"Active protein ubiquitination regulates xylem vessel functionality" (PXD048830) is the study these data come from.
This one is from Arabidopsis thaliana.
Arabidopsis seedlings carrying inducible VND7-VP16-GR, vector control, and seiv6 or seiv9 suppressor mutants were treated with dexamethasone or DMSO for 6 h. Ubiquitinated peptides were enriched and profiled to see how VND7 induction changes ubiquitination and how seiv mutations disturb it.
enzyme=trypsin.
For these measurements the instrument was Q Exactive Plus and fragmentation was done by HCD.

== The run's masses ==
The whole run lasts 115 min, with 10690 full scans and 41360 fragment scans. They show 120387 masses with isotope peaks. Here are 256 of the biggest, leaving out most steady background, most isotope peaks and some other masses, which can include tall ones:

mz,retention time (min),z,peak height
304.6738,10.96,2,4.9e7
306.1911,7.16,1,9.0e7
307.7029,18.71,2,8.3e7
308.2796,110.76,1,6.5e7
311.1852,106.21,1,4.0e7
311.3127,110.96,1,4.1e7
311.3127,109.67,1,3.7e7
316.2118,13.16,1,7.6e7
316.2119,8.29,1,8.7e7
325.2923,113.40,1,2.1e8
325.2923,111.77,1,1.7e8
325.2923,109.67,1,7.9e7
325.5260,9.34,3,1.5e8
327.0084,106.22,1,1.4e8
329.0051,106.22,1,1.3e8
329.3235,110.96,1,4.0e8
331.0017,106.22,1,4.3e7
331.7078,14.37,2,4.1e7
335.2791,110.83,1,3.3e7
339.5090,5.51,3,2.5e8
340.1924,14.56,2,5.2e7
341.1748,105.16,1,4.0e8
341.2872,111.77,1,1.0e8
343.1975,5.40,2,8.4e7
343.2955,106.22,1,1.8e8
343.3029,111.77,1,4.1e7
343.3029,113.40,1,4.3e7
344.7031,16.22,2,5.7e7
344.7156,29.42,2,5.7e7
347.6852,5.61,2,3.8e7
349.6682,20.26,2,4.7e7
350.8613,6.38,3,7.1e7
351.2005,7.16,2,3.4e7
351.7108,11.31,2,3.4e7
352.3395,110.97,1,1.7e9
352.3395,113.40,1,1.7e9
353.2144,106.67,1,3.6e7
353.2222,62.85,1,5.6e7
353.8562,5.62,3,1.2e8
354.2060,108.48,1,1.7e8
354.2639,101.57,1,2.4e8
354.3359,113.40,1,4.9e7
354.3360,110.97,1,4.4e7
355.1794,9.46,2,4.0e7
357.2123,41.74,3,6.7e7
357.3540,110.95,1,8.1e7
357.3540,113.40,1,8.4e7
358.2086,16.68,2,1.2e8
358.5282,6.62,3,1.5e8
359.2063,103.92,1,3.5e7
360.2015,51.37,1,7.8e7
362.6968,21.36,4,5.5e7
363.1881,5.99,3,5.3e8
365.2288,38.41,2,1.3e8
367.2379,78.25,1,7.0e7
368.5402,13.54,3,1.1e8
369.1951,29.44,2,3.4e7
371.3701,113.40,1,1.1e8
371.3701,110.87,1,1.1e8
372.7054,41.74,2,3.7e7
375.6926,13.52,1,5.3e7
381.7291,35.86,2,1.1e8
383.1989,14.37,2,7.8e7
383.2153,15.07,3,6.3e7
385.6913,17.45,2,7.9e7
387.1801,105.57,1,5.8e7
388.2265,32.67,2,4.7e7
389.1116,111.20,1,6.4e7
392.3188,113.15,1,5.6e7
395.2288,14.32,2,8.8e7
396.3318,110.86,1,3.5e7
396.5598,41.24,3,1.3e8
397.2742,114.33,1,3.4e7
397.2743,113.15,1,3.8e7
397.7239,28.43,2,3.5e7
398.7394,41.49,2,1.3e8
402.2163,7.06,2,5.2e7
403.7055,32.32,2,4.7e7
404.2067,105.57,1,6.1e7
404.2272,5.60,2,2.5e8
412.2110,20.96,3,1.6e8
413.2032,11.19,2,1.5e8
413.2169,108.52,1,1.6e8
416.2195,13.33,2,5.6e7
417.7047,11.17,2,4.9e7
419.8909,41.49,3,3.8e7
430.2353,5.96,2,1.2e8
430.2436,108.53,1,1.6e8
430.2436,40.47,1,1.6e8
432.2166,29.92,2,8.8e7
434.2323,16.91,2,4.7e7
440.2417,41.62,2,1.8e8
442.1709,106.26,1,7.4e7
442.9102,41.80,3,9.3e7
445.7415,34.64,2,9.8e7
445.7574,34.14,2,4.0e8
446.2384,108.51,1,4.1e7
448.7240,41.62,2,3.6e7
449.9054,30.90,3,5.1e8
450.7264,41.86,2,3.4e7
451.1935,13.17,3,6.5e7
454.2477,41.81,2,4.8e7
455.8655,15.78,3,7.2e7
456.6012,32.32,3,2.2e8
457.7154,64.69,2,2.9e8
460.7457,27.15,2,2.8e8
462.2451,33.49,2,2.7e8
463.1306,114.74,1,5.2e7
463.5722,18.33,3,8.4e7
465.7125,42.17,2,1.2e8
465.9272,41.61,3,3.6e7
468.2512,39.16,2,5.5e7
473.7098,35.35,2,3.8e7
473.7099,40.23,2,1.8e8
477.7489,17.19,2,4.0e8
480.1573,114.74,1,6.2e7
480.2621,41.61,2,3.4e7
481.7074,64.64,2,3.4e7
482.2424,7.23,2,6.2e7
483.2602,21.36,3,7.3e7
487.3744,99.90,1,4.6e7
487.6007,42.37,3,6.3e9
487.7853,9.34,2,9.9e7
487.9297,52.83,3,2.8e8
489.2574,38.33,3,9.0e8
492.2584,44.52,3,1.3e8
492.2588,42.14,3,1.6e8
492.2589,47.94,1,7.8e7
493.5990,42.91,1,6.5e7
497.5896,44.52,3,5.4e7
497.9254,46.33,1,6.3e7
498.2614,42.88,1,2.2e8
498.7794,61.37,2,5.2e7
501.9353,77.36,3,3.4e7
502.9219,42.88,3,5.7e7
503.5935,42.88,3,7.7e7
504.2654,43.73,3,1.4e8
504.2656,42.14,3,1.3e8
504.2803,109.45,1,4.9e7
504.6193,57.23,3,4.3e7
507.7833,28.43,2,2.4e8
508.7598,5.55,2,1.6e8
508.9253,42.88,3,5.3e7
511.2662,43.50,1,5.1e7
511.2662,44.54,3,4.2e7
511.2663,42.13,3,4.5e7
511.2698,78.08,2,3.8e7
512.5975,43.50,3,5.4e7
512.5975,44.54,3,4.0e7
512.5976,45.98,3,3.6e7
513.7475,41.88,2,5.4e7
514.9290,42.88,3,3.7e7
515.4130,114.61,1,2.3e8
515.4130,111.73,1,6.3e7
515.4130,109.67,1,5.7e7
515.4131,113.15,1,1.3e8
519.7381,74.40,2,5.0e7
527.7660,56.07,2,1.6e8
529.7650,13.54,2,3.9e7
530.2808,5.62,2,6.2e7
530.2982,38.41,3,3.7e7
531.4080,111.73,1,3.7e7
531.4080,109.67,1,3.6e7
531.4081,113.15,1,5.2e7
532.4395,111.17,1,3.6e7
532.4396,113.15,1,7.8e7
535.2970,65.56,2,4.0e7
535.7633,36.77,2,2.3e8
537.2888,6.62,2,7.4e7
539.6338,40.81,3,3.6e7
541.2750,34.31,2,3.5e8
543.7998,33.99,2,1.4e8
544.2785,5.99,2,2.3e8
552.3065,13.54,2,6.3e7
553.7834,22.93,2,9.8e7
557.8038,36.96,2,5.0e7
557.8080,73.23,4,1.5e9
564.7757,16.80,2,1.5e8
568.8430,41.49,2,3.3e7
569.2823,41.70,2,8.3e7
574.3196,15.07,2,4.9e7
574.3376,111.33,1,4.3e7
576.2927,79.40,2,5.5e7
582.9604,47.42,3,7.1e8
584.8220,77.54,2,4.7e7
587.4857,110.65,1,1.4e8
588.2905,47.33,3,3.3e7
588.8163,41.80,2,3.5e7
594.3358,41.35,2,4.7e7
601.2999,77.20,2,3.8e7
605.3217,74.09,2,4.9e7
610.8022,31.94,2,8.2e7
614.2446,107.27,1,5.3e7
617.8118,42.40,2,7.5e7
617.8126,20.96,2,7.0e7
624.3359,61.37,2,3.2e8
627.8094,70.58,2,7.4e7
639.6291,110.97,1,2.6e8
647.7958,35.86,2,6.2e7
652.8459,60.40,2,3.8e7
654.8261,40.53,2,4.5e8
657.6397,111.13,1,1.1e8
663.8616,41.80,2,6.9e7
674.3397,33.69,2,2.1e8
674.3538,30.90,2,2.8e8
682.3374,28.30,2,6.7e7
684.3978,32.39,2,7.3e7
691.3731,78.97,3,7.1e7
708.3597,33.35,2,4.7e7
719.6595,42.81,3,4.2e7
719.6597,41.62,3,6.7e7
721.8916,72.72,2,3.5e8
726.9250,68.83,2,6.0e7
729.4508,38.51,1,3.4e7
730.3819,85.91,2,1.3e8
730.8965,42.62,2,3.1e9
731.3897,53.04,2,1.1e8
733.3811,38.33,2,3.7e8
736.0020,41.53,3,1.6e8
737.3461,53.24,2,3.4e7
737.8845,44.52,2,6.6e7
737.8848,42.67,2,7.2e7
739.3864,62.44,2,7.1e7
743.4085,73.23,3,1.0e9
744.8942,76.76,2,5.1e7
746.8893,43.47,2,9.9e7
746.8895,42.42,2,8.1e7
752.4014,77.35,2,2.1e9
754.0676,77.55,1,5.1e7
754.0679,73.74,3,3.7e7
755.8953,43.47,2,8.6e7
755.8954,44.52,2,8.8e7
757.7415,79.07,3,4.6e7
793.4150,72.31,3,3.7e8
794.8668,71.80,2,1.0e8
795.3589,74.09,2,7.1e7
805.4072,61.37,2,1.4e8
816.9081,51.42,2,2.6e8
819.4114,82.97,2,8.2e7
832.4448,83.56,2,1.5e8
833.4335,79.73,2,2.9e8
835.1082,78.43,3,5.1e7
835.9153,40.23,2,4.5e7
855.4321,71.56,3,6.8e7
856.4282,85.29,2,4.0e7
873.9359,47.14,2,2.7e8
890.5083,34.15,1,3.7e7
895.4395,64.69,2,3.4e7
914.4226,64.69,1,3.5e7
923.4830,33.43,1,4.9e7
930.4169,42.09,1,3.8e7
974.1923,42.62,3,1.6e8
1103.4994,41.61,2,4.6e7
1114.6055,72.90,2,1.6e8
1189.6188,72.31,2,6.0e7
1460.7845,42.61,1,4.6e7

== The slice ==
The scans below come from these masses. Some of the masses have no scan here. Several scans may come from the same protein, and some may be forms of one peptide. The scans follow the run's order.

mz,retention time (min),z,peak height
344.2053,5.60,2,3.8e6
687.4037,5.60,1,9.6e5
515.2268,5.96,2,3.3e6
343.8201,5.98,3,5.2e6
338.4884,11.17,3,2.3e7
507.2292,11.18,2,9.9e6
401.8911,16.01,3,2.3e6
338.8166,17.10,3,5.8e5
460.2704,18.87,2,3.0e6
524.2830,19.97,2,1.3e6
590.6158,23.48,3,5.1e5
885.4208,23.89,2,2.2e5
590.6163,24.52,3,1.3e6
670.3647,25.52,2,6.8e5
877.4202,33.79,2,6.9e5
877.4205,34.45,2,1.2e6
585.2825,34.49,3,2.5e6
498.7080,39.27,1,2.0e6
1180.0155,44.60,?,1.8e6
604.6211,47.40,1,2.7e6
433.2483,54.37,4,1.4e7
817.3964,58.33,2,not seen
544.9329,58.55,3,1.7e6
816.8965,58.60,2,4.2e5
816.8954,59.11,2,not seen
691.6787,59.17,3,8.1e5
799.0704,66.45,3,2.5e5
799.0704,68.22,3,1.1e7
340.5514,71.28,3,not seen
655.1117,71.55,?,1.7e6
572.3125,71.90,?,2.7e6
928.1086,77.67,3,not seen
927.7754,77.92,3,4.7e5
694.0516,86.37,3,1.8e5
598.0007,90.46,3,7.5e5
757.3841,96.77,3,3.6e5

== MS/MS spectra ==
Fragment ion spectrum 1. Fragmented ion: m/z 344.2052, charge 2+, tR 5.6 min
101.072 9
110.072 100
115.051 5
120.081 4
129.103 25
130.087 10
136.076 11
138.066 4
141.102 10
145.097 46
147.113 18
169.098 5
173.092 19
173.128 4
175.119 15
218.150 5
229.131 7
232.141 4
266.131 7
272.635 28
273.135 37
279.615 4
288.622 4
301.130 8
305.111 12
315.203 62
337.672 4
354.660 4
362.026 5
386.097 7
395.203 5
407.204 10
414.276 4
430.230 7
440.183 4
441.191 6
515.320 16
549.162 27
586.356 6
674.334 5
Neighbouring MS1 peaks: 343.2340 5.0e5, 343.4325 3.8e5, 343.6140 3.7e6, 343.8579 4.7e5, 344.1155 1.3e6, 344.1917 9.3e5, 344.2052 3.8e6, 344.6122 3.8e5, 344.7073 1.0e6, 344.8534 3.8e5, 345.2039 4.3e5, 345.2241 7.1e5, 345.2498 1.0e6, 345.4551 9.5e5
Proposed sequence: TATVPAK (confident)
Explained peaks: 129.103 [y1-18], 130.087 [y1-17], 145.097 [a2], 147.113 [y1], 173.092 [b2], 218.150 [y2], 315.203 [y3], 414.276 [y4], 515.320 [y5], 586.356 [y6]

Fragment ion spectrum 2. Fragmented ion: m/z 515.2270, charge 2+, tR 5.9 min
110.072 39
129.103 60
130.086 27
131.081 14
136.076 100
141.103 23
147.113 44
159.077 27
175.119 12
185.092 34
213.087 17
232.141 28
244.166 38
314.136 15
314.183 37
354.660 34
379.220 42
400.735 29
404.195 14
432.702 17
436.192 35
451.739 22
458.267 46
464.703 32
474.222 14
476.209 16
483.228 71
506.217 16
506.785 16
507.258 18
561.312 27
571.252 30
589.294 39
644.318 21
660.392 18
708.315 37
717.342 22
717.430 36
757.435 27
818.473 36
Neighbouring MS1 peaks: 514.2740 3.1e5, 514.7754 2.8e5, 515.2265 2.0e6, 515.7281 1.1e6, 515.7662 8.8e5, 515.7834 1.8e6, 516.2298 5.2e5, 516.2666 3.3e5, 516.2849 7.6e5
Proposed sequence: TGYHNM(+15.99)YK (confident)
Explained peaks: 110.072 [immonium H], 129.103 [y1-18], 130.086 [y1-17], 131.081 [a2], 136.076 [immonium Y], 147.113 [y1], 159.077 [b2], 354.660 [y5^2+], 404.195 [y6-64^2+], 432.702 [y7-64^2+], 436.192 [y6^2+], 464.703 [y7^2+], 483.228 [precursor-64^2+], 506.217 [precursor-18^2+], 507.258 [y4-64], 571.252 [y4], 644.318 [y5-64], 708.315 [y5]

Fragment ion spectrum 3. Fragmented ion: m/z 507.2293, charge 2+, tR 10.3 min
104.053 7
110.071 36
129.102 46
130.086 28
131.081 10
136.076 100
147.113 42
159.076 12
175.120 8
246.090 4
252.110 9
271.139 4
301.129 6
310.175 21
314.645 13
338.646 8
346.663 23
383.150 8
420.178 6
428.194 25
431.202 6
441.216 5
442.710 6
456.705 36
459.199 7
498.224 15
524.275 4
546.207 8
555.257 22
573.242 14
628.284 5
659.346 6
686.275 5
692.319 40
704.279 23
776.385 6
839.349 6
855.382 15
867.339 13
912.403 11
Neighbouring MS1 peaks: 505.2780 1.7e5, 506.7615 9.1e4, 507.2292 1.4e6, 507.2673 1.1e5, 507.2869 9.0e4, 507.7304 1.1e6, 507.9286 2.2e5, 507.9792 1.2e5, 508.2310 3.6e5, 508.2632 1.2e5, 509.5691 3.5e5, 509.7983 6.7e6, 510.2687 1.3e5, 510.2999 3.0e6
Against scan 2, this peptide measures about 16.00 Da lighter. The peaks in common include that scan's b2 and y1. Shifted by that mass, divided by the ion's charge: that scan's y4 to 555.257, y5 to 692.319, y5^2+ to 346.663, y6^2+ to 428.194, y7^2+ to 456.705.
Proposed sequence: TGYHNMYK (confident)
Explained peaks: 104.053 [immonium M], 110.071 [immonium H], 129.102 [y1-18], 130.086 [y1-17], 131.081 [a2], 136.076 [immonium Y], 147.113 [y1], 159.076 [b2], 246.090 [int NM], 252.110 [int HN], 301.129 [int YH], 310.175 [y2], 346.663 [y5^2+], 383.150 [int HNM], 428.194 [y6^2+], 431.202 [a4], 441.216 [y3], 456.705 [y7^2+], 459.199 [b4], 498.224 [precursor-18^2+], 555.257 [y4], 573.242 [b5], 686.275 [b6-18], 692.319 [y5], 704.279 [b6], 839.349 [a7], 855.382 [y6], 867.339 [b7], 912.403 [y7]

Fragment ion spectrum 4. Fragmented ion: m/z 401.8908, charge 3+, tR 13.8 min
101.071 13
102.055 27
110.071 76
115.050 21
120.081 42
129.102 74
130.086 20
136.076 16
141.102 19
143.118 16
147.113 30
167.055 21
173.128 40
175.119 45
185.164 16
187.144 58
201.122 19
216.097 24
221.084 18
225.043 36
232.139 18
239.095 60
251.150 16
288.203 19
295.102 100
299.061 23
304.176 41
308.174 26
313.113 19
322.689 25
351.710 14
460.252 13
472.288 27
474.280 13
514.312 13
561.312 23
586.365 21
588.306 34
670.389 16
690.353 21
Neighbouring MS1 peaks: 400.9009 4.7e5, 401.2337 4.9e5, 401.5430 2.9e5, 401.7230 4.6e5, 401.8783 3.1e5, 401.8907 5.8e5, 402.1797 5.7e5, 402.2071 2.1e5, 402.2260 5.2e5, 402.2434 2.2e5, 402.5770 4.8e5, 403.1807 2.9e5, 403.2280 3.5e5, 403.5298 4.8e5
Proposed sequence: RFPIESK(+114.04)GR (confident)
Explained peaks: 102.055 [immonium E], 120.081 [immonium F], 175.119 [y1], 201.122 [b3^2+], 232.139 [y2], 304.176 [b2], 474.280 [y3], 514.312 [b4], 561.312 [y4], 690.353 [y5]

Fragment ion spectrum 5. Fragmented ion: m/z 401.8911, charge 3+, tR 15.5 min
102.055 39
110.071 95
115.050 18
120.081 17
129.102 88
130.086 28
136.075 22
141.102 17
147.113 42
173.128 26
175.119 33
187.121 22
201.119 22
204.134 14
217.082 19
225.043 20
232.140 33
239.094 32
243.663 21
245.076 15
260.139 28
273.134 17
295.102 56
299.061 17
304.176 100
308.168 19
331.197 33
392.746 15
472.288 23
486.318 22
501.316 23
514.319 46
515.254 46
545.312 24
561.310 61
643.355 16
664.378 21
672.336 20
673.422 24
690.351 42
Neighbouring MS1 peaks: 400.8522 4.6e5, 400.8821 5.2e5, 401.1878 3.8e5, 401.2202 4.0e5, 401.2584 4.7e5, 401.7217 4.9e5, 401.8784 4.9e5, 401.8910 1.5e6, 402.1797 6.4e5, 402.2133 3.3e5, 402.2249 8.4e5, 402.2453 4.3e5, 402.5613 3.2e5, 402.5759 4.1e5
Same precursor as scan 4, but 2 min later. Recurring here: scan 4's b2, b3^2+, y1, y2, y4 and y5.
Proposed sequence: RFPIESK(+114.04)GR (confident)
Explained peaks: 102.055 [immonium E], 120.081 [immonium F], 175.119 [y1], 201.119 [b3^2+], 232.140 [y2], 304.176 [b2], 561.310 [y4], 643.355 [b5], 672.336 [y5-18], 690.351 [y5]

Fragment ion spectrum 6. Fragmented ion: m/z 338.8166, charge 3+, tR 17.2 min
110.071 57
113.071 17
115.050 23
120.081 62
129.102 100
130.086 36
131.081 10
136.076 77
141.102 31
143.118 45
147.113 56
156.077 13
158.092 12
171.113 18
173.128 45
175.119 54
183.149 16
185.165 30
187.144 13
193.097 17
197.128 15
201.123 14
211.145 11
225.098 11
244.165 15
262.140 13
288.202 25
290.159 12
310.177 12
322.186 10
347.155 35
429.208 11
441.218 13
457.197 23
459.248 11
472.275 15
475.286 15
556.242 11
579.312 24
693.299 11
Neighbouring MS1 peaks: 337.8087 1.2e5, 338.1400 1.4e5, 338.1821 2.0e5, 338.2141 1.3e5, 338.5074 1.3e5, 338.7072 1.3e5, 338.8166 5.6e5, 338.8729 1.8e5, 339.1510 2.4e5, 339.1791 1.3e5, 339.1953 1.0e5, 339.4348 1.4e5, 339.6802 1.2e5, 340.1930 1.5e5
Against scan 3, this peptide measures about 0.98 Da heavier. Shared peaks include scan 3's y1, y2 and y3. Moved by the same mass, divided by the ion's charge: scan 3's y4 to 556.242, y5 to 693.299, y5^2+ to 347.155, y7^2+ to 457.197.
Proposed sequence: TGYHN(+0.98)MYK (confident)
Explained peaks: 110.071 [immonium H], 129.102 [y1-18], 130.086 [y1-17], 131.081 [a2], 136.076 [immonium Y], 147.113 [y1], 310.177 [y2], 347.155 [y5^2+], 441.218 [y3], 457.197 [y7^2+], 556.242 [y4], 693.299 [y5]

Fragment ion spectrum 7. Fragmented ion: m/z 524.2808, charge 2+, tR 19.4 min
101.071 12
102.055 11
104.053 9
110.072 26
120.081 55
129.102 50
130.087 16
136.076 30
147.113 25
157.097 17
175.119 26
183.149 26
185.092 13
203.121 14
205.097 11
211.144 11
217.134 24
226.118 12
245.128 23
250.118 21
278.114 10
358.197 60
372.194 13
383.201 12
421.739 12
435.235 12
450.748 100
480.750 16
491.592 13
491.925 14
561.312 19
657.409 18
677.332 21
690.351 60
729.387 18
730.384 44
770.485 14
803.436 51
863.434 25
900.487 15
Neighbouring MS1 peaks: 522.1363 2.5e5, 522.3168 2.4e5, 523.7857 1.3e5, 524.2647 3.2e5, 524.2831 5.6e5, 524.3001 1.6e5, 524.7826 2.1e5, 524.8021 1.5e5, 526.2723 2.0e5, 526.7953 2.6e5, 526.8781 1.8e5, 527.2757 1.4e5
Compared with scan 4, this peptide measures about 156.10 Da lighter. Shared peaks include that scan's y1, y4 and y5.
Proposed sequence: FPIESK(+114.04)GR (confident)
Explained peaks: 102.055 [immonium E], 120.081 [immonium F], 175.119 [y1], 217.134 [a2], 245.128 [b2], 450.748 [y7^2+], 561.312 [y4], 690.351 [y5], 803.436 [y6], 900.487 [y7]

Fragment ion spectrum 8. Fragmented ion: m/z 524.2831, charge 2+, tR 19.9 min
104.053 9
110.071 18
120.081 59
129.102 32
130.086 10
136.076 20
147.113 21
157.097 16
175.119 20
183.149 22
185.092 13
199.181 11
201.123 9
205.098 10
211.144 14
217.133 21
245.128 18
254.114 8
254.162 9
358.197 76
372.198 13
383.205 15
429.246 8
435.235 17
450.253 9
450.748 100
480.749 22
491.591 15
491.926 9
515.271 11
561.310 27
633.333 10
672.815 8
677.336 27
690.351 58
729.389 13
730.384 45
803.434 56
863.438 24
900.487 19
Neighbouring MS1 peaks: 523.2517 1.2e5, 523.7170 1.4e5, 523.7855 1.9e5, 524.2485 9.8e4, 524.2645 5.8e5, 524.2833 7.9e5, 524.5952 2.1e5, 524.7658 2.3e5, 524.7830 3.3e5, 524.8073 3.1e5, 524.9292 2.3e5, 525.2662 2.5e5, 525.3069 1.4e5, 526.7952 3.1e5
Same precursor as scan 7. Shared peaks include that scan's b2, y1, y4, y5, y6, y7 and y7^2+.
Proposed sequence: FPIESK(+114.04)GR (confident)
Explained peaks: 120.081 [immonium F], 175.119 [y1], 183.149 [int PI-28], 211.144 [int PI], 217.133 [a2], 245.128 [b2], 450.748 [y7^2+], 515.271 [precursor-18^2+], 561.310 [y4], 690.351 [y5], 803.434 [y6], 900.487 [y7]

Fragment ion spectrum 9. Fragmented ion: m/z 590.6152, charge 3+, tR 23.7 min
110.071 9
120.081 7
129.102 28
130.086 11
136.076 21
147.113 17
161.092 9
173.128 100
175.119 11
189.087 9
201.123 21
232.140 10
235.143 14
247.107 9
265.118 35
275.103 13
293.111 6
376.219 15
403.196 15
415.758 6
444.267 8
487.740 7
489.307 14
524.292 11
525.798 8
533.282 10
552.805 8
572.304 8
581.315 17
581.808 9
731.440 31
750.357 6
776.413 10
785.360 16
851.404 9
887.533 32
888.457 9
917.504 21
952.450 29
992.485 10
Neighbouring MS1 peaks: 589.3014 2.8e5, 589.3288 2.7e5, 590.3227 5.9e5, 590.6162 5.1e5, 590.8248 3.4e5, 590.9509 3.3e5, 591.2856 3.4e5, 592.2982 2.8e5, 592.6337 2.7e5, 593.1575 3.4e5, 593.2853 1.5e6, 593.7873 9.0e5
Proposed sequence: SISSSENITTM(+15.99)K(+114.04)EGR (probable)
Explained peaks: 173.128 [a2], 175.119 [y1], 201.123 [b2], 232.140 [y2], 750.357 [y5], 785.360 [y13^2+], 851.404 [y6], 888.457 [y7-64], 952.450 [y7]

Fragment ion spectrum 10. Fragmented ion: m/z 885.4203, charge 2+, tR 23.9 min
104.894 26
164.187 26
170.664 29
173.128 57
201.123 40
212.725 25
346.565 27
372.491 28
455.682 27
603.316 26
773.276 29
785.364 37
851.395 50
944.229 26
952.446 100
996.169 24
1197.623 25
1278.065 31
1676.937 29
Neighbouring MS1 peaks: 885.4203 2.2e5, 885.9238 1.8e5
Same neutral mass as scan 9, at another charge and at about the same time. Recurring here: that scan's b2, y6, y7 and y13^2+.
Proposed sequence: SISSSENITTM(+15.99)K(+114.04)EGR (probable)
Explained peaks: 173.128 [a2], 201.123 [b2], 603.316 [y4], 785.364 [y13^2+], 851.395 [y6], 952.446 [y7]

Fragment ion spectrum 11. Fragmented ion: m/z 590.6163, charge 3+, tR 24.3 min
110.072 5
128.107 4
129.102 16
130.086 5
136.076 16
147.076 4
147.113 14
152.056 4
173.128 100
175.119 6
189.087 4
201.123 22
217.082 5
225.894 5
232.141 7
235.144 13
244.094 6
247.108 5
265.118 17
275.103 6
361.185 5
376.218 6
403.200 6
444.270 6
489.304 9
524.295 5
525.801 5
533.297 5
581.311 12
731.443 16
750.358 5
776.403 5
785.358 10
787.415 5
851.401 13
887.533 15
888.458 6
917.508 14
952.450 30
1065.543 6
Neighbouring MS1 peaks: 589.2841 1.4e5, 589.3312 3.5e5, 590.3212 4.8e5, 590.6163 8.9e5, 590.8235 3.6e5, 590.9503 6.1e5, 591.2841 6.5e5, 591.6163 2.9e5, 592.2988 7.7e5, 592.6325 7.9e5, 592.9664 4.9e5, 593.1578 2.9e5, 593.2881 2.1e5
Same neutral mass as scan 10, in a different charge state and at about the same time. Recurring here: that scan's b2, y6, y7 and y13^2+.
Proposed sequence: SISSSENITTM(+15.99)K(+114.04)EGR (confident)
Explained peaks: 173.128 [a2], 175.119 [y1], 189.087 [int SE-28], 201.123 [b2], 217.082 [int SE], 232.141 [y2], 244.094 [int EN], 361.185 [y3], 750.358 [y5], 785.358 [y13^2+], 851.401 [y6], 888.458 [y7-64], 952.450 [y7], 1065.543 [y8]

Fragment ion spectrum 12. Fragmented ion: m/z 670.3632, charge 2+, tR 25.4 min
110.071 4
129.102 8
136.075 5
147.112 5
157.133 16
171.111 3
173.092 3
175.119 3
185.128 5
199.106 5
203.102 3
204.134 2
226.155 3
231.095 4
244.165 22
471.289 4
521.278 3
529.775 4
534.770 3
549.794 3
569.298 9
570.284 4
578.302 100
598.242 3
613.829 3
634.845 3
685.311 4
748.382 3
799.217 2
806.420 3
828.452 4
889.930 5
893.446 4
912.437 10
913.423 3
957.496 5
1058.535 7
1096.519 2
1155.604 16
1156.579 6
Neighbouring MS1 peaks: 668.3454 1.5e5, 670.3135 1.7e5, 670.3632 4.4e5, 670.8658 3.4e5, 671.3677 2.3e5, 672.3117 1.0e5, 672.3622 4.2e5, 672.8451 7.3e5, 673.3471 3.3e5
Proposed sequence: ALPTEK(+114.04)DVQPK (confident)
Explained peaks: 129.102 [y1-18], 147.112 [y1], 157.133 [a2], 171.111 [int PT-28], 185.128 [b2], 199.106 [int PT], 203.102 [int TE-28], 226.155 [y2-18], 231.095 [int TE], 244.165 [y2], 471.289 [y4], 529.775 [y8^2+], 569.298 [y5-17], 570.284 [int PTEK(+114.04)], 578.302 [y9^2+], 634.845 [y10^2+], 685.311 [int PTEK(+114.04)D], 828.452 [y6], 957.496 [y7], 1058.535 [y8], 1155.604 [y9]

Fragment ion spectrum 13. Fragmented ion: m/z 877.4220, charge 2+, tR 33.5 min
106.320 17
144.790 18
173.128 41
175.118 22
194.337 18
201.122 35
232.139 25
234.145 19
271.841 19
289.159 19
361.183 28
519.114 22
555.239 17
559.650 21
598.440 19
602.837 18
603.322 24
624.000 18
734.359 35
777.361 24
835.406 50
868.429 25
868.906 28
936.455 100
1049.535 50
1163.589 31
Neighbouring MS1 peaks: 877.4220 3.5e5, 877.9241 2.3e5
Compared with scan 9, the neutral mass is about 15.99 Da lighter. The peaks in common include scan 9's b2, y1 and y2. Shifted by that mass, divided by the ion's charge: that scan's y5 to 734.359, y6 to 835.406, y7 to 936.455, y13^2+ to 777.361.
Proposed sequence: SISSSENITTMK(+114.04)EGR (confident)
Explained peaks: 173.128 [a2], 175.118 [y1], 201.122 [b2], 232.139 [y2], 361.183 [y3], 603.322 [y4], 734.359 [y5], 777.361 [y13^2+], 835.406 [y6], 868.906 [precursor-17^2+], 936.455 [y7], 1049.535 [y8], 1163.589 [y9]

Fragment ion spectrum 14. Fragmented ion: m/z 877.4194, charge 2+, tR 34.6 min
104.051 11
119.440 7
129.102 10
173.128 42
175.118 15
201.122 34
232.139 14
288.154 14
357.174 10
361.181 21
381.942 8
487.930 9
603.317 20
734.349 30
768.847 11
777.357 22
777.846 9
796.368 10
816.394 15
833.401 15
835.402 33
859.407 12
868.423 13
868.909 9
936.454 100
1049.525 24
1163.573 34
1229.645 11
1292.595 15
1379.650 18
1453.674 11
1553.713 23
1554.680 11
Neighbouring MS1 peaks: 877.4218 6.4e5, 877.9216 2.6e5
The same precursor as scan 13. Recurring here: that scan's y3, y4, y5, y6, y7, y8, y9 and y13^2+.
Proposed sequence: SISSSENITTMK(+114.04)EGR (confident)
Explained peaks: 104.051 [immonium M], 173.128 [a2], 175.118 [y1], 201.122 [b2], 232.139 [y2], 288.154 [b3], 357.174 [b4-18], 361.181 [y3], 603.317 [y4], 734.349 [y5], 768.847 [y13-17^2+], 777.357 [y13^2+], 835.402 [y6], 868.423 [precursor-18^2+], 868.909 [precursor-17^2+], 936.454 [y7], 1049.525 [y8], 1163.573 [y9], 1379.650 [y11], 1553.713 [y13]

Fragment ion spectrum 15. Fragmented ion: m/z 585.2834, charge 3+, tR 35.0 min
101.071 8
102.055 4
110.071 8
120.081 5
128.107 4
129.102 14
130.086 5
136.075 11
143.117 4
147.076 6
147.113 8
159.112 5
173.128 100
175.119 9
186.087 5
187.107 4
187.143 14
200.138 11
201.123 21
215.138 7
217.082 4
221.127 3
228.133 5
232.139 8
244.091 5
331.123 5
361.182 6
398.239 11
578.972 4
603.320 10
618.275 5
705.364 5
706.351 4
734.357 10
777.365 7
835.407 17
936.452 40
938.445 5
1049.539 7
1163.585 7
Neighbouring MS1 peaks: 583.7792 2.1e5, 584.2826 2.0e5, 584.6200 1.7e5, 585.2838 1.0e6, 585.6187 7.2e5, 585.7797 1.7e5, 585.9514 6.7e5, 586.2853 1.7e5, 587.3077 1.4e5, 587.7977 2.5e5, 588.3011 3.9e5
The same neutral mass as scan 13, at another charge. Recurring here: that scan's y3, y4, y5, y6, y7, y8, y9 and y13^2+.
Proposed sequence: SISSSENITTMK(+114.04)EGR (confident)
Explained peaks: 102.055 [immonium E], 173.128 [a2], 175.119 [y1], 187.143 [int IT-28], 200.138 [int NI-28], 201.123 [b2], 215.138 [int IT], 217.082 [int SE], 228.133 [int NI], 232.139 [y2], 244.091 [int EN], 331.123 [int SEN], 361.182 [y3], 603.320 [y4], 734.357 [y5], 777.365 [y13^2+], 835.407 [y6], 936.452 [y7], 1049.539 [y8], 1163.585 [y9]

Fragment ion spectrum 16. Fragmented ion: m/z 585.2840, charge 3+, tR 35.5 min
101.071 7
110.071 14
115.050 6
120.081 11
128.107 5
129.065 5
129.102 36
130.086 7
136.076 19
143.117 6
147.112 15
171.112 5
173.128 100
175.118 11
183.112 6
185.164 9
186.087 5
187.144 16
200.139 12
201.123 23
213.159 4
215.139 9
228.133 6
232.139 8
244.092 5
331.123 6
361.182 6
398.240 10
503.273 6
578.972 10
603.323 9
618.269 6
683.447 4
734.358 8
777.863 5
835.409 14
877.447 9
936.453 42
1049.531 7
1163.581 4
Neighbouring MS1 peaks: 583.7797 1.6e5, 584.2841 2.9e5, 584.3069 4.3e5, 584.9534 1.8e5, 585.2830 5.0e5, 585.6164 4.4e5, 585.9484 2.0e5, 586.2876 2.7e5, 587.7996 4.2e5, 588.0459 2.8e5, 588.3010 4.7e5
Same neutral mass as scan 13, at another charge, but 2 min later. Recurring here: scan 13's y2, y3, y4, y5, y6, y7, y8 and y9.
Proposed sequence: SISSSENITTMK(+114.04)EGR (confident)
Explained peaks: 173.128 [a2], 175.118 [y1], 183.112 [b2-18], 187.144 [int IT-28], 200.139 [int NI-28], 201.123 [b2], 215.139 [int IT], 228.133 [int NI], 232.139 [y2], 244.092 [int EN], 331.123 [int SEN], 361.182 [y3], 603.323 [y4], 734.358 [y5], 835.409 [y6], 936.453 [y7], 1049.531 [y8], 1163.581 [y9]

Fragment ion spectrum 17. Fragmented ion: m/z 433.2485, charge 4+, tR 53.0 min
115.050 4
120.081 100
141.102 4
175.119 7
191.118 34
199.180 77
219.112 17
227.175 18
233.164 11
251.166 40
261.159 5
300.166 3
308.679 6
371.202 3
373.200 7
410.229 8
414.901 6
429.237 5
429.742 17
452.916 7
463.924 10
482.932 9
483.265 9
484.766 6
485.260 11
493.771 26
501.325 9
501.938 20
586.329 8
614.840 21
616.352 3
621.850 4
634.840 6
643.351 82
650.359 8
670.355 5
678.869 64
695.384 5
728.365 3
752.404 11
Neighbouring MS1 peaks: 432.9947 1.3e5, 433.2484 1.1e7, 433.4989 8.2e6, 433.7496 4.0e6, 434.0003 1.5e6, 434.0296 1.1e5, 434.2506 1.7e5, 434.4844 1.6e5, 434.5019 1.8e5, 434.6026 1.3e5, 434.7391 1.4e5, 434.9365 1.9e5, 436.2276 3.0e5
Proposed sequence: no reliable match

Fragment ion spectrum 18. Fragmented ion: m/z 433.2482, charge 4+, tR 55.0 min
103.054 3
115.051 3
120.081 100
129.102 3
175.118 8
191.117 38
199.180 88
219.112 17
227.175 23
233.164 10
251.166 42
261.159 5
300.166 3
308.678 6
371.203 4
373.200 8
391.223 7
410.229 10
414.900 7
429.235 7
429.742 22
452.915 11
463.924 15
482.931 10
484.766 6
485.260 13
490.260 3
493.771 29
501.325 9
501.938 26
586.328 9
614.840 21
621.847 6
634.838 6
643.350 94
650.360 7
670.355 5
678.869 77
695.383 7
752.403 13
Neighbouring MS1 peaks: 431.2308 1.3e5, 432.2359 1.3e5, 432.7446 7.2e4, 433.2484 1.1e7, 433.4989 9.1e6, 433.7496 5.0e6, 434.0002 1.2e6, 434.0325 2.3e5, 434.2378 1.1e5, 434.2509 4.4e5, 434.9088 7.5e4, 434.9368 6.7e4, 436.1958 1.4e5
Proposed sequence: unknown

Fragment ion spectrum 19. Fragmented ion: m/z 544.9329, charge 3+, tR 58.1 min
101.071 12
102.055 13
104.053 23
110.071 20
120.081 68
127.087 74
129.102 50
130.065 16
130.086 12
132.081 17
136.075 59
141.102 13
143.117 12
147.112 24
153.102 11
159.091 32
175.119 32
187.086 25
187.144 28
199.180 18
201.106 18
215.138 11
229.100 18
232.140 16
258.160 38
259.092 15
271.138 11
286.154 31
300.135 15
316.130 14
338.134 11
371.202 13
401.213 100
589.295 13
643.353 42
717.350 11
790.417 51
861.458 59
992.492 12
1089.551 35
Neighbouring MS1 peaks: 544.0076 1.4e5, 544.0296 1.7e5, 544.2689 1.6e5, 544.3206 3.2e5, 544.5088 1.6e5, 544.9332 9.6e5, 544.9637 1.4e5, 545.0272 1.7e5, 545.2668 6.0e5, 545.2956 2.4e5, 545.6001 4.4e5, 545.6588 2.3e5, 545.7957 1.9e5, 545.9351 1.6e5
Proposed sequence: VWEEPMAFK(+114.04)PER (confident)
Explained peaks: 102.055 [immonium E], 104.053 [immonium M], 120.081 [immonium F], 159.091 [immonium W], 175.119 [y1], 201.106 [int PM-28], 229.100 [int PM], 258.160 [a2], 259.092 [int EE], 286.154 [b2], 300.135 [int PMA], 316.130 [int WE], 401.213 [y3], 643.353 [y4], 790.417 [y5], 861.458 [y6], 992.492 [y7], 1089.551 [y8]

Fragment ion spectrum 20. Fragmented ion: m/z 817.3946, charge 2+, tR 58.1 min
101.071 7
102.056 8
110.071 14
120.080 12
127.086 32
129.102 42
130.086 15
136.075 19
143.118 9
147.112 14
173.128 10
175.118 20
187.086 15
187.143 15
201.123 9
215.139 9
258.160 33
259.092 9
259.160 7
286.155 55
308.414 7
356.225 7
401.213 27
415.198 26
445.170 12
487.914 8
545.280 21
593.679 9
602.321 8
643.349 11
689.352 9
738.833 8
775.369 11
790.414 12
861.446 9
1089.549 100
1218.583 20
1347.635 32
Proposed sequence: VWEEPMAFK(+114.04)PER picked at isotope +1 (confident)
Explained peaks: 102.056 [immonium E], 120.080 [immonium F], 175.118 [y1], 258.160 [a2], 259.092 [int EE], 286.155 [b2], 401.213 [y3], 415.198 [b3], 445.170 [int WEE], 545.280 [y8^2+], 643.349 [y4], 790.414 [y5], 861.446 [y6], 1089.549 [y8], 1218.583 [y9], 1347.635 [y10]

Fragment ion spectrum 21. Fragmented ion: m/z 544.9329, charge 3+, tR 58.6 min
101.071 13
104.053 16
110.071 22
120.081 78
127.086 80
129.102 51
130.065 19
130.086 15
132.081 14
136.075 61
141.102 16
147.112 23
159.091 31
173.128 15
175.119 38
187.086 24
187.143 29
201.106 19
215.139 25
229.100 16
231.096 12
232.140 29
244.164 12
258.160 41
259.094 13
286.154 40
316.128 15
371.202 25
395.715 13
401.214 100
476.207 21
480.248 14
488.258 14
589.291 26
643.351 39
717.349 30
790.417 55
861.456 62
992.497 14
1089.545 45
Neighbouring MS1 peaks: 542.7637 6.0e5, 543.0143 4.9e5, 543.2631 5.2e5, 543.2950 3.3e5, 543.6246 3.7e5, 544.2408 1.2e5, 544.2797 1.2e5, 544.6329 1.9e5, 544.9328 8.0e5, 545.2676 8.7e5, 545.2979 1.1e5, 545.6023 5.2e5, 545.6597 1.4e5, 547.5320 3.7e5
The same precursor as scan 19. Recurring here: that scan's b2, y1, y3, y4, y5, y6, y7 and y8.
Proposed sequence: VWEEPMAFK(+114.04)PER (confident)
Explained peaks: 104.053 [immonium M], 120.081 [immonium F], 159.091 [immonium W], 175.119 [y1], 201.106 [int PM-28], 229.100 [int PM], 231.096 [int EE-28], 258.160 [a2], 259.094 [int EE], 286.154 [b2], 316.128 [int WE], 395.715 [y5^2+], 401.214 [y3], 643.351 [y4], 790.417 [y5], 861.456 [y6], 992.497 [y7], 1089.545 [y8]

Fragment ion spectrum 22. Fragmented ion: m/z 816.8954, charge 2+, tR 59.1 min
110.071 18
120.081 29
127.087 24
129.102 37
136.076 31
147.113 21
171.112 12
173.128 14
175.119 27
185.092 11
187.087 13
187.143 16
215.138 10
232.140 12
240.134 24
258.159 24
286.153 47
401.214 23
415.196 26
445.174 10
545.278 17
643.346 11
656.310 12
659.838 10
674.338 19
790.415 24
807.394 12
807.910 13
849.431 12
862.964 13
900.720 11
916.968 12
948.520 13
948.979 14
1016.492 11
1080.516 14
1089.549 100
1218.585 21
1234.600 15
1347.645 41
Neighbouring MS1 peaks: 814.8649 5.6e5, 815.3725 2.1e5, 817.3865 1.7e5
The same neutral mass as scan 19, at another charge. The peaks in common include scan 19's b2, y1, y3, y4, y5 and y8.
Proposed sequence: VWEEPMAFK(+114.04)PER (confident)
Explained peaks: 120.081 [immonium F], 175.119 [y1], 258.159 [a2], 286.153 [b2], 401.214 [y3], 415.196 [b3], 445.174 [int WEE], 545.278 [y8^2+], 643.346 [y4], 656.310 [b10-18^2+], 790.415 [y5], 1089.549 [y8], 1218.585 [y9], 1347.645 [y10]

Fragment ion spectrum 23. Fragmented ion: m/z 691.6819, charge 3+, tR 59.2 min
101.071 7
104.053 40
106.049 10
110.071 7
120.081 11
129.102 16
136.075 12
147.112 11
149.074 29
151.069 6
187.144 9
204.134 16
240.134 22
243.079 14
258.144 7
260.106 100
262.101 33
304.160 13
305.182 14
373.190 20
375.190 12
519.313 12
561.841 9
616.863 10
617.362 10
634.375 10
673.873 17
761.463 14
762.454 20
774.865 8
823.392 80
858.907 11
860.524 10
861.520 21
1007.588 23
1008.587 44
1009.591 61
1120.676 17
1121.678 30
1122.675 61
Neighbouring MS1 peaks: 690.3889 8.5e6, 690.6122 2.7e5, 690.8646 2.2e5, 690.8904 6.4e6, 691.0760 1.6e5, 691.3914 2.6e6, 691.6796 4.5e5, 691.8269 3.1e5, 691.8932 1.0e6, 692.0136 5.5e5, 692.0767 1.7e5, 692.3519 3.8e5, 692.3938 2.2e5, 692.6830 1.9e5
Proposed sequence: GTVVAPPDK(+114.04)FGETLQDER (probable)
Explained peaks: 101.071 [immonium Q], 120.081 [immonium F], 240.134 [b3-18], 258.144 [b3], 304.160 [y2], 774.865 [y12^2+], 823.392 [y13^2+], 858.907 [y14^2+]

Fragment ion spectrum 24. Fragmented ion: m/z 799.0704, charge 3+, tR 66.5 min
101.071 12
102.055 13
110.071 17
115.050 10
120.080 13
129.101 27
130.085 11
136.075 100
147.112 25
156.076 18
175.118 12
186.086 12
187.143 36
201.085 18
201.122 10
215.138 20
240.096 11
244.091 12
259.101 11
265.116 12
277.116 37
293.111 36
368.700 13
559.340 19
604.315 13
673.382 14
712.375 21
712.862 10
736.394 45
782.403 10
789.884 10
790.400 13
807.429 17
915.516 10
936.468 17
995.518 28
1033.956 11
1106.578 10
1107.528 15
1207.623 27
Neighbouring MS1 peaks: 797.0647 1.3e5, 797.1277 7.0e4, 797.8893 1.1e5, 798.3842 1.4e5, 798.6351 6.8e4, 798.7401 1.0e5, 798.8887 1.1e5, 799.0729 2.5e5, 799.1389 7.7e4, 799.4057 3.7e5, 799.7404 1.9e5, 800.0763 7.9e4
Proposed sequence: SNGQM(+15.99)LAINEIYEK(+114.04)NPTTIK picked at isotope +1 (probable)
Explained peaks: 101.071 [immonium Q], 102.055 [immonium E], 129.101 [y1-18], 130.085 [y1-17], 136.075 [immonium Y], 147.112 [y1], 259.101 [b3], 559.340 [y5], 604.315 [y9^2+], 673.382 [y6], 782.403 [y12^2+], 915.516 [y7], 995.518 [y16-18^2+], 1207.623 [y9]

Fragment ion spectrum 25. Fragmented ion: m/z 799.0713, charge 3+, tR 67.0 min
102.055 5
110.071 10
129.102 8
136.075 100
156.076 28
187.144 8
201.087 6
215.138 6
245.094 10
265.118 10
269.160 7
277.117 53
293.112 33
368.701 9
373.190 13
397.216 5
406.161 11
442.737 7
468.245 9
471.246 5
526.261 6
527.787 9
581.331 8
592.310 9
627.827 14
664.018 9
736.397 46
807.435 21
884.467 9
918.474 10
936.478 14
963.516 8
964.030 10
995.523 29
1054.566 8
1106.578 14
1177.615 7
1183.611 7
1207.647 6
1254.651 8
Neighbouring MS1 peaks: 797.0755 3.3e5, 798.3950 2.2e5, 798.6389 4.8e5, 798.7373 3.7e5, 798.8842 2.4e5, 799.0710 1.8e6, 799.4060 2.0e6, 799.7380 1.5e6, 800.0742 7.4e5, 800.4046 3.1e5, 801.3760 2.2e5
Proposed sequence: SNGQM(+15.99)LAINEIYEKNPTTIK(+114.04) picked at isotope +1 (unlikely)
Explained peaks: 102.055 [immonium E], 136.075 [immonium Y], 995.523 [y16-18^2+], 1207.647 [y9]

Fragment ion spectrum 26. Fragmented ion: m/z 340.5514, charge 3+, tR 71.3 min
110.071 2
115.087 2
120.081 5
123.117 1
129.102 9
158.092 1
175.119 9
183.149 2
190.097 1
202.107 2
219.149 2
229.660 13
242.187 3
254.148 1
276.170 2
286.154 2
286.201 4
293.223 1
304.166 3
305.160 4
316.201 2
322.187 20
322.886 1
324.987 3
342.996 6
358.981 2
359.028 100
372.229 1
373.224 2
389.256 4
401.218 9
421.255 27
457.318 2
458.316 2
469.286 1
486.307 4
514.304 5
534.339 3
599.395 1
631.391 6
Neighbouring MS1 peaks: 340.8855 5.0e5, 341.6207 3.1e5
Proposed sequence: IKFPLVFR (confident)
Explained peaks: 120.081 [immonium F], 158.092 [y1-17], 175.119 [y1], 242.187 [b2], 305.160 [y2-17], 316.201 [y5^2+], 322.187 [y2], 372.229 [b3-17], 373.224 [int KFP], 389.256 [b3], 421.255 [y3], 458.316 [a4], 469.286 [b4-17], 486.307 [b4], 534.339 [y4], 599.395 [b5], 631.391 [y5]

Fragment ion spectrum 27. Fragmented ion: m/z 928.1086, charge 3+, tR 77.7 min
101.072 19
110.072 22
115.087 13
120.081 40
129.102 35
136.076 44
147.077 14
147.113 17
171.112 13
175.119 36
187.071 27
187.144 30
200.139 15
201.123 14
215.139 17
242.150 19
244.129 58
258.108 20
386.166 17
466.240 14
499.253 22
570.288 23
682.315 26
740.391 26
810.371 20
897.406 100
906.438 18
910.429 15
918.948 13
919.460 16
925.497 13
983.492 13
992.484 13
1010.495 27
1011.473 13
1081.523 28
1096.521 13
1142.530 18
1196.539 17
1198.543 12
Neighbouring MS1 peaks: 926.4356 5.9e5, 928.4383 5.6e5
Proposed sequence: DAAQLALK(+114.04)GMASADQDAISQSEYQR picked at isotope +1 (confident)
Explained peaks: 101.072 [immonium Q], 136.076 [immonium Y], 175.119 [y1], 187.071 [b2], 201.123 [int IS], 242.150 [int QL], 258.108 [b3], 386.166 [b4], 466.240 [y3], 499.253 [b5], 570.288 [b6], 682.315 [y5], 810.371 [y6], 897.406 [y7], 992.484 [y8-18], 1010.495 [y8], 1081.523 [y9], 1196.539 [y10]

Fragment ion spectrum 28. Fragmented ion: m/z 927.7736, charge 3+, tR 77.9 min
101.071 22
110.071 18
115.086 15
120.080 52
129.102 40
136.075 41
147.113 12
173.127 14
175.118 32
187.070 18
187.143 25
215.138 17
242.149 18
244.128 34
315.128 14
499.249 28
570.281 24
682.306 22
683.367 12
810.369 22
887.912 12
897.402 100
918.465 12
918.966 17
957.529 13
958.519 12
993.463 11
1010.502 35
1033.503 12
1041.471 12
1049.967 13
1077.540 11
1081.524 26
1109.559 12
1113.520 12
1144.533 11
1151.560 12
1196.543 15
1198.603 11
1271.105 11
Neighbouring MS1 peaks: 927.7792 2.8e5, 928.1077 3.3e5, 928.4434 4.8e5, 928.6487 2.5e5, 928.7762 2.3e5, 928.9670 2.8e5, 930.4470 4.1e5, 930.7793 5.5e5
Proposed sequence: DAAQLALK(+114.04)GMASADQDAISQSEYQR (probable)
Explained peaks: 101.071 [immonium Q], 136.075 [immonium Y], 175.118 [y1], 187.070 [b2], 242.149 [int QL], 315.128 [int ADQ], 499.249 [b5], 570.281 [b6], 682.306 [y5], 683.367 [b7], 810.369 [y6], 897.402 [y7], 993.463 [y8-17], 1041.471 [y18-17^2+], 1049.967 [y18^2+], 1081.524 [y9], 1196.543 [y10]

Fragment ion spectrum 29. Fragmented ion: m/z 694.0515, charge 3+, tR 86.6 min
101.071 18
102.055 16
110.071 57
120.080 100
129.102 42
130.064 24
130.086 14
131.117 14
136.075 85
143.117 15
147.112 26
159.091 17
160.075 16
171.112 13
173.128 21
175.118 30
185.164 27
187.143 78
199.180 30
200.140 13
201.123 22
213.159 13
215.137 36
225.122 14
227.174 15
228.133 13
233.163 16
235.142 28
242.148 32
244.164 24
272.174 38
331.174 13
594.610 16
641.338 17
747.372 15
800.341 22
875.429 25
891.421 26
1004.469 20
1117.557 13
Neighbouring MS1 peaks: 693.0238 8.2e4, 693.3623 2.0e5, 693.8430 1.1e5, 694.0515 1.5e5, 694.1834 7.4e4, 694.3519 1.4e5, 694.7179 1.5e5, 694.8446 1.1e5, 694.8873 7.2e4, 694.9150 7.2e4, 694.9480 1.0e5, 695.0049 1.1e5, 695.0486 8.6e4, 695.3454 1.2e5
Proposed sequence: IQLLDLPGIIEGASEGK(+114.04)GR (probable)
Explained peaks: 101.071 [immonium Q], 102.055 [immonium E], 175.118 [y1], 225.122 [b2-17], 242.148 [b2], 747.372 [y6], 875.429 [y8], 1004.469 [y9], 1117.557 [y10]

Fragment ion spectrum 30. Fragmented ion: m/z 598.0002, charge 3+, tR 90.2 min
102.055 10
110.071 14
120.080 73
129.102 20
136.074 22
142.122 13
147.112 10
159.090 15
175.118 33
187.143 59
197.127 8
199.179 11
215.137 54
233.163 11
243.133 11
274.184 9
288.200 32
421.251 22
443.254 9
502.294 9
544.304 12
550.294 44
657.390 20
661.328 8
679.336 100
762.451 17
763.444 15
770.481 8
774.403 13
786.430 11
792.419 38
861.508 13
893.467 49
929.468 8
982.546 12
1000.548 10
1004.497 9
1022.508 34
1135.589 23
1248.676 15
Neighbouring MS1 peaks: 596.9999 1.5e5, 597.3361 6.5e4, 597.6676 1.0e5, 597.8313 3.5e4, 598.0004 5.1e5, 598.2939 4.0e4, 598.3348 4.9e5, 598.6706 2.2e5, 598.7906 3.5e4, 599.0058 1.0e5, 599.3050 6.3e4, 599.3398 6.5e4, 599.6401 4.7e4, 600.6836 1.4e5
Proposed sequence: ITSK(+114.04)LLETLEEFVR (confident)
Explained peaks: 102.055 [immonium E], 120.080 [immonium F], 175.118 [y1], 187.143 [a2], 197.127 [b2-18], 215.137 [b2], 243.133 [int LE], 274.184 [y2], 421.251 [y3], 443.254 [int SK(+114.04)L], 544.304 [b4], 550.294 [y4], 657.390 [b5], 661.328 [y5-18], 679.336 [y5], 774.403 [y6-18], 792.419 [y6], 893.467 [y7], 982.546 [b8-18], 1004.497 [y8-18], 1022.508 [y8], 1135.589 [y9], 1248.676 [y10]

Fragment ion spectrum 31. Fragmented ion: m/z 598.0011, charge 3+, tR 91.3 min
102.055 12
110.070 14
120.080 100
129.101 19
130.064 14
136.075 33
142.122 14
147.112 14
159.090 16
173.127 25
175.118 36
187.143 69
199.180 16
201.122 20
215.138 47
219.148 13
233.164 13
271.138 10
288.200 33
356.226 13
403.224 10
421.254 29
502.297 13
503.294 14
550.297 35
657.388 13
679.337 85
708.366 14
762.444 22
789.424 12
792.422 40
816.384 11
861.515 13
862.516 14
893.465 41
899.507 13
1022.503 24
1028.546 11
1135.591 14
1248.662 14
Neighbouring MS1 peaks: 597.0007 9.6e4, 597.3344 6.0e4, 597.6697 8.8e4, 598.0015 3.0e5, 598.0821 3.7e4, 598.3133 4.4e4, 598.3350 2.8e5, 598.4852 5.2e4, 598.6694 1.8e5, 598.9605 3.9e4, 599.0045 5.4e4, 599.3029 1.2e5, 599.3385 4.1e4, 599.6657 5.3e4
Same precursor as scan 30. Shared peaks include scan 30's y3, y4, y5, y6, y7, y8, y9 and y10.
Proposed sequence: ITSK(+114.04)LLETLEEFVR (confident)
Explained peaks: 102.055 [immonium E], 120.080 [immonium F], 175.118 [y1], 187.143 [a2], 215.138 [b2], 356.226 [int K(+114.04)L], 421.254 [y3], 550.297 [y4], 657.388 [b5], 679.337 [y5], 789.424 [y12^2+], 792.422 [y6], 893.465 [y7], 899.507 [b7], 1022.503 [y8], 1135.591 [y9], 1248.662 [y10]

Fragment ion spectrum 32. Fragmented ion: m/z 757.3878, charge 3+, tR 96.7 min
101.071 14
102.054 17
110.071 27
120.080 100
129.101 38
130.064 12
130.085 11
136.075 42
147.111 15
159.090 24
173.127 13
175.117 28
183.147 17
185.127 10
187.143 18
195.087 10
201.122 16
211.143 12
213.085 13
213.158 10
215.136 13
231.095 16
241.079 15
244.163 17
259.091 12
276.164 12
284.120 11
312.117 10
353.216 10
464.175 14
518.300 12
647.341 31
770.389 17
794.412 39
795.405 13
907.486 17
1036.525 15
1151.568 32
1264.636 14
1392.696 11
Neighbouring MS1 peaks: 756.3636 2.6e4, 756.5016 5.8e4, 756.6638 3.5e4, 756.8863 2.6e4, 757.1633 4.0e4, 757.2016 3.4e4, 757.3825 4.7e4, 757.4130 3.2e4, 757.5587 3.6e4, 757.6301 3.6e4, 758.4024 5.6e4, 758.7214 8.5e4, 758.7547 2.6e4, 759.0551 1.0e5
Proposed sequence: EEASTVIFGALDELFEK(+114.04)TR picked at isotope +1 (confident)
Explained peaks: 102.054 [a1], 120.080 [immonium F], 173.127 [int TV-28], 175.117 [y1], 185.127 [int AL], 201.122 [int TV], 213.158 [int VI], 231.095 [a2], 241.079 [b2-18], 259.091 [b2], 276.164 [y2], 312.117 [b3-18], 518.300 [y3], 647.341 [y4], 770.389 [y12^2+], 794.412 [y5], 907.486 [y6], 1036.525 [y7], 1151.568 [y8], 1264.636 [y9], 1392.696 [y11]

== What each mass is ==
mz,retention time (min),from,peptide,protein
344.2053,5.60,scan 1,TATVPAK,RPL18AB (or a close relative)
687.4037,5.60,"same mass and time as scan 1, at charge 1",TATVPAK,RPL18AB (or a close relative)
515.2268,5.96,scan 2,TGYHNM(+15.99)YK,RPL18AB (or a close relative)
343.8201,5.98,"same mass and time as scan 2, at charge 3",TGYHNM(+15.99)YK,RPL18AB (or a close relative)
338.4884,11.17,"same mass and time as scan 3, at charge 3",TGYHNMYK,RPL18AB (or a close relative)
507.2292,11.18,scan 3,TGYHNMYK,RPL18AB (or a close relative)
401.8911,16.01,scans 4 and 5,RFPIESK(+114.04)GR,TOM1
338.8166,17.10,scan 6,TGYHN(+0.98)MYK,RPL18AB (or a close relative)
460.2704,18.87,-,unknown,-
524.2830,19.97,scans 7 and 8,FPIESK(+114.04)GR,TOM1
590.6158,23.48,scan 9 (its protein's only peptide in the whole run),SISSSENITTM(+15.99)K(+114.04)EGR,FDH (rests on one peptide)
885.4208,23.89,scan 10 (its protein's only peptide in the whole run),SISSSENITTM(+15.99)K(+114.04)EGR,FDH (rests on one peptide)
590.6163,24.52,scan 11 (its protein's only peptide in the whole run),SISSSENITTM(+15.99)K(+114.04)EGR,FDH (rests on one peptide)
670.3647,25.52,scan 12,ALPTEK(+114.04)DVQPK,RPL18AB
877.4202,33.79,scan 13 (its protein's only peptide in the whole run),SISSSENITTMK(+114.04)EGR,FDH (rests on one peptide)
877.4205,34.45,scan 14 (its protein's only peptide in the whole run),SISSSENITTMK(+114.04)EGR,FDH (rests on one peptide)
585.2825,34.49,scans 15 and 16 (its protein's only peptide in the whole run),SISSSENITTMK(+114.04)EGR,FDH (rests on one peptide)
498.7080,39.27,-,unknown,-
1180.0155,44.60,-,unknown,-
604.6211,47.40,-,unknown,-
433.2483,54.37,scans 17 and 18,unknown,-
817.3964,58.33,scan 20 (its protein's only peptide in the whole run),VWEEPMAFK(+114.04)PER picked at isotope +1,hypothetical protein (A0A7G2E431) (rests on one peptide)
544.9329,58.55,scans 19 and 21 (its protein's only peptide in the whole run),VWEEPMAFK(+114.04)PER,hypothetical protein (A0A7G2E431) (rests on one peptide)
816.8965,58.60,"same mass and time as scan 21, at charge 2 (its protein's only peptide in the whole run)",VWEEPMAFK(+114.04)PER,hypothetical protein (A0A7G2E431) (rests on one peptide)
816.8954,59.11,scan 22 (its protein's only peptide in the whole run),VWEEPMAFK(+114.04)PER,hypothetical protein (A0A7G2E431) (rests on one peptide)
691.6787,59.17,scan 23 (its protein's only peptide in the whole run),GTVVAPPDK(+114.04)FGETLQDER,ARC5 (rests on one peptide)
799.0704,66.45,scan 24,SNGQM(+15.99)LAINEIYEK(+114.04)NPTTIK picked at isotope +1,RPL18AB
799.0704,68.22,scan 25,SNGQM(+15.99)LAINEIYEKNPTTIK(+114.04) picked at isotope +1 (only a guess),"RPL18AB, if the peptide is right"
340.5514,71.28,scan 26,IKFPLVFR,RPL18AB (or a close relative)
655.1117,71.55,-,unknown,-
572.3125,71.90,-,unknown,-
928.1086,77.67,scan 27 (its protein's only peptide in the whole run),DAAQLALK(+114.04)GMASADQDAISQSEYQR picked at isotope +1,Protein kinase superfamily protein (F4JMF4) (rests on one peptide)
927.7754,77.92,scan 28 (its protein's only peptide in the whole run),DAAQLALK(+114.04)GMASADQDAISQSEYQR,Protein kinase superfamily protein (F4JMF4) (rests on one peptide)
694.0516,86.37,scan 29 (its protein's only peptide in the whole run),IQLLDLPGIIEGASEGK(+114.04)GR,DRG1 (or a close relative) (rests on one peptide)
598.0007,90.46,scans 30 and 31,ITSK(+114.04)LLETLEEFVR,At4g32285 (or a close relative)
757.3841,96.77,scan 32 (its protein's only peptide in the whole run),EEASTVIFGALDELFEK(+114.04)TR picked at isotope +1,FDH (rests on one peptide)

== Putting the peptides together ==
- Scans 1, 2, 3, 6, 12, 24 and 26: 5 peptides of Large ribosomal subunit protein eL20y (RPL18AB, P51418). These scans cover residues 15-25, 56-75, 87-94, 128-134 and 149-156 of its 178 residues. 3 of the peptides could also come from a close relative. Scan 25 may belong here too.
- Scans 4, 5, 7 and 8: 2 peptides of Tobamovirus multiplication protein 1 (TOM1, Q9FEG2). These scans cover residues 203-211 of its 291 residues.
- Scans 9, 10, 11, 13, 14, 15, 16 and 32: 2 peptides of 3-ketoacyl-CoA synthase 10 (FDH, Q570B4). These scans cover residues 178-211 of its 550 residues.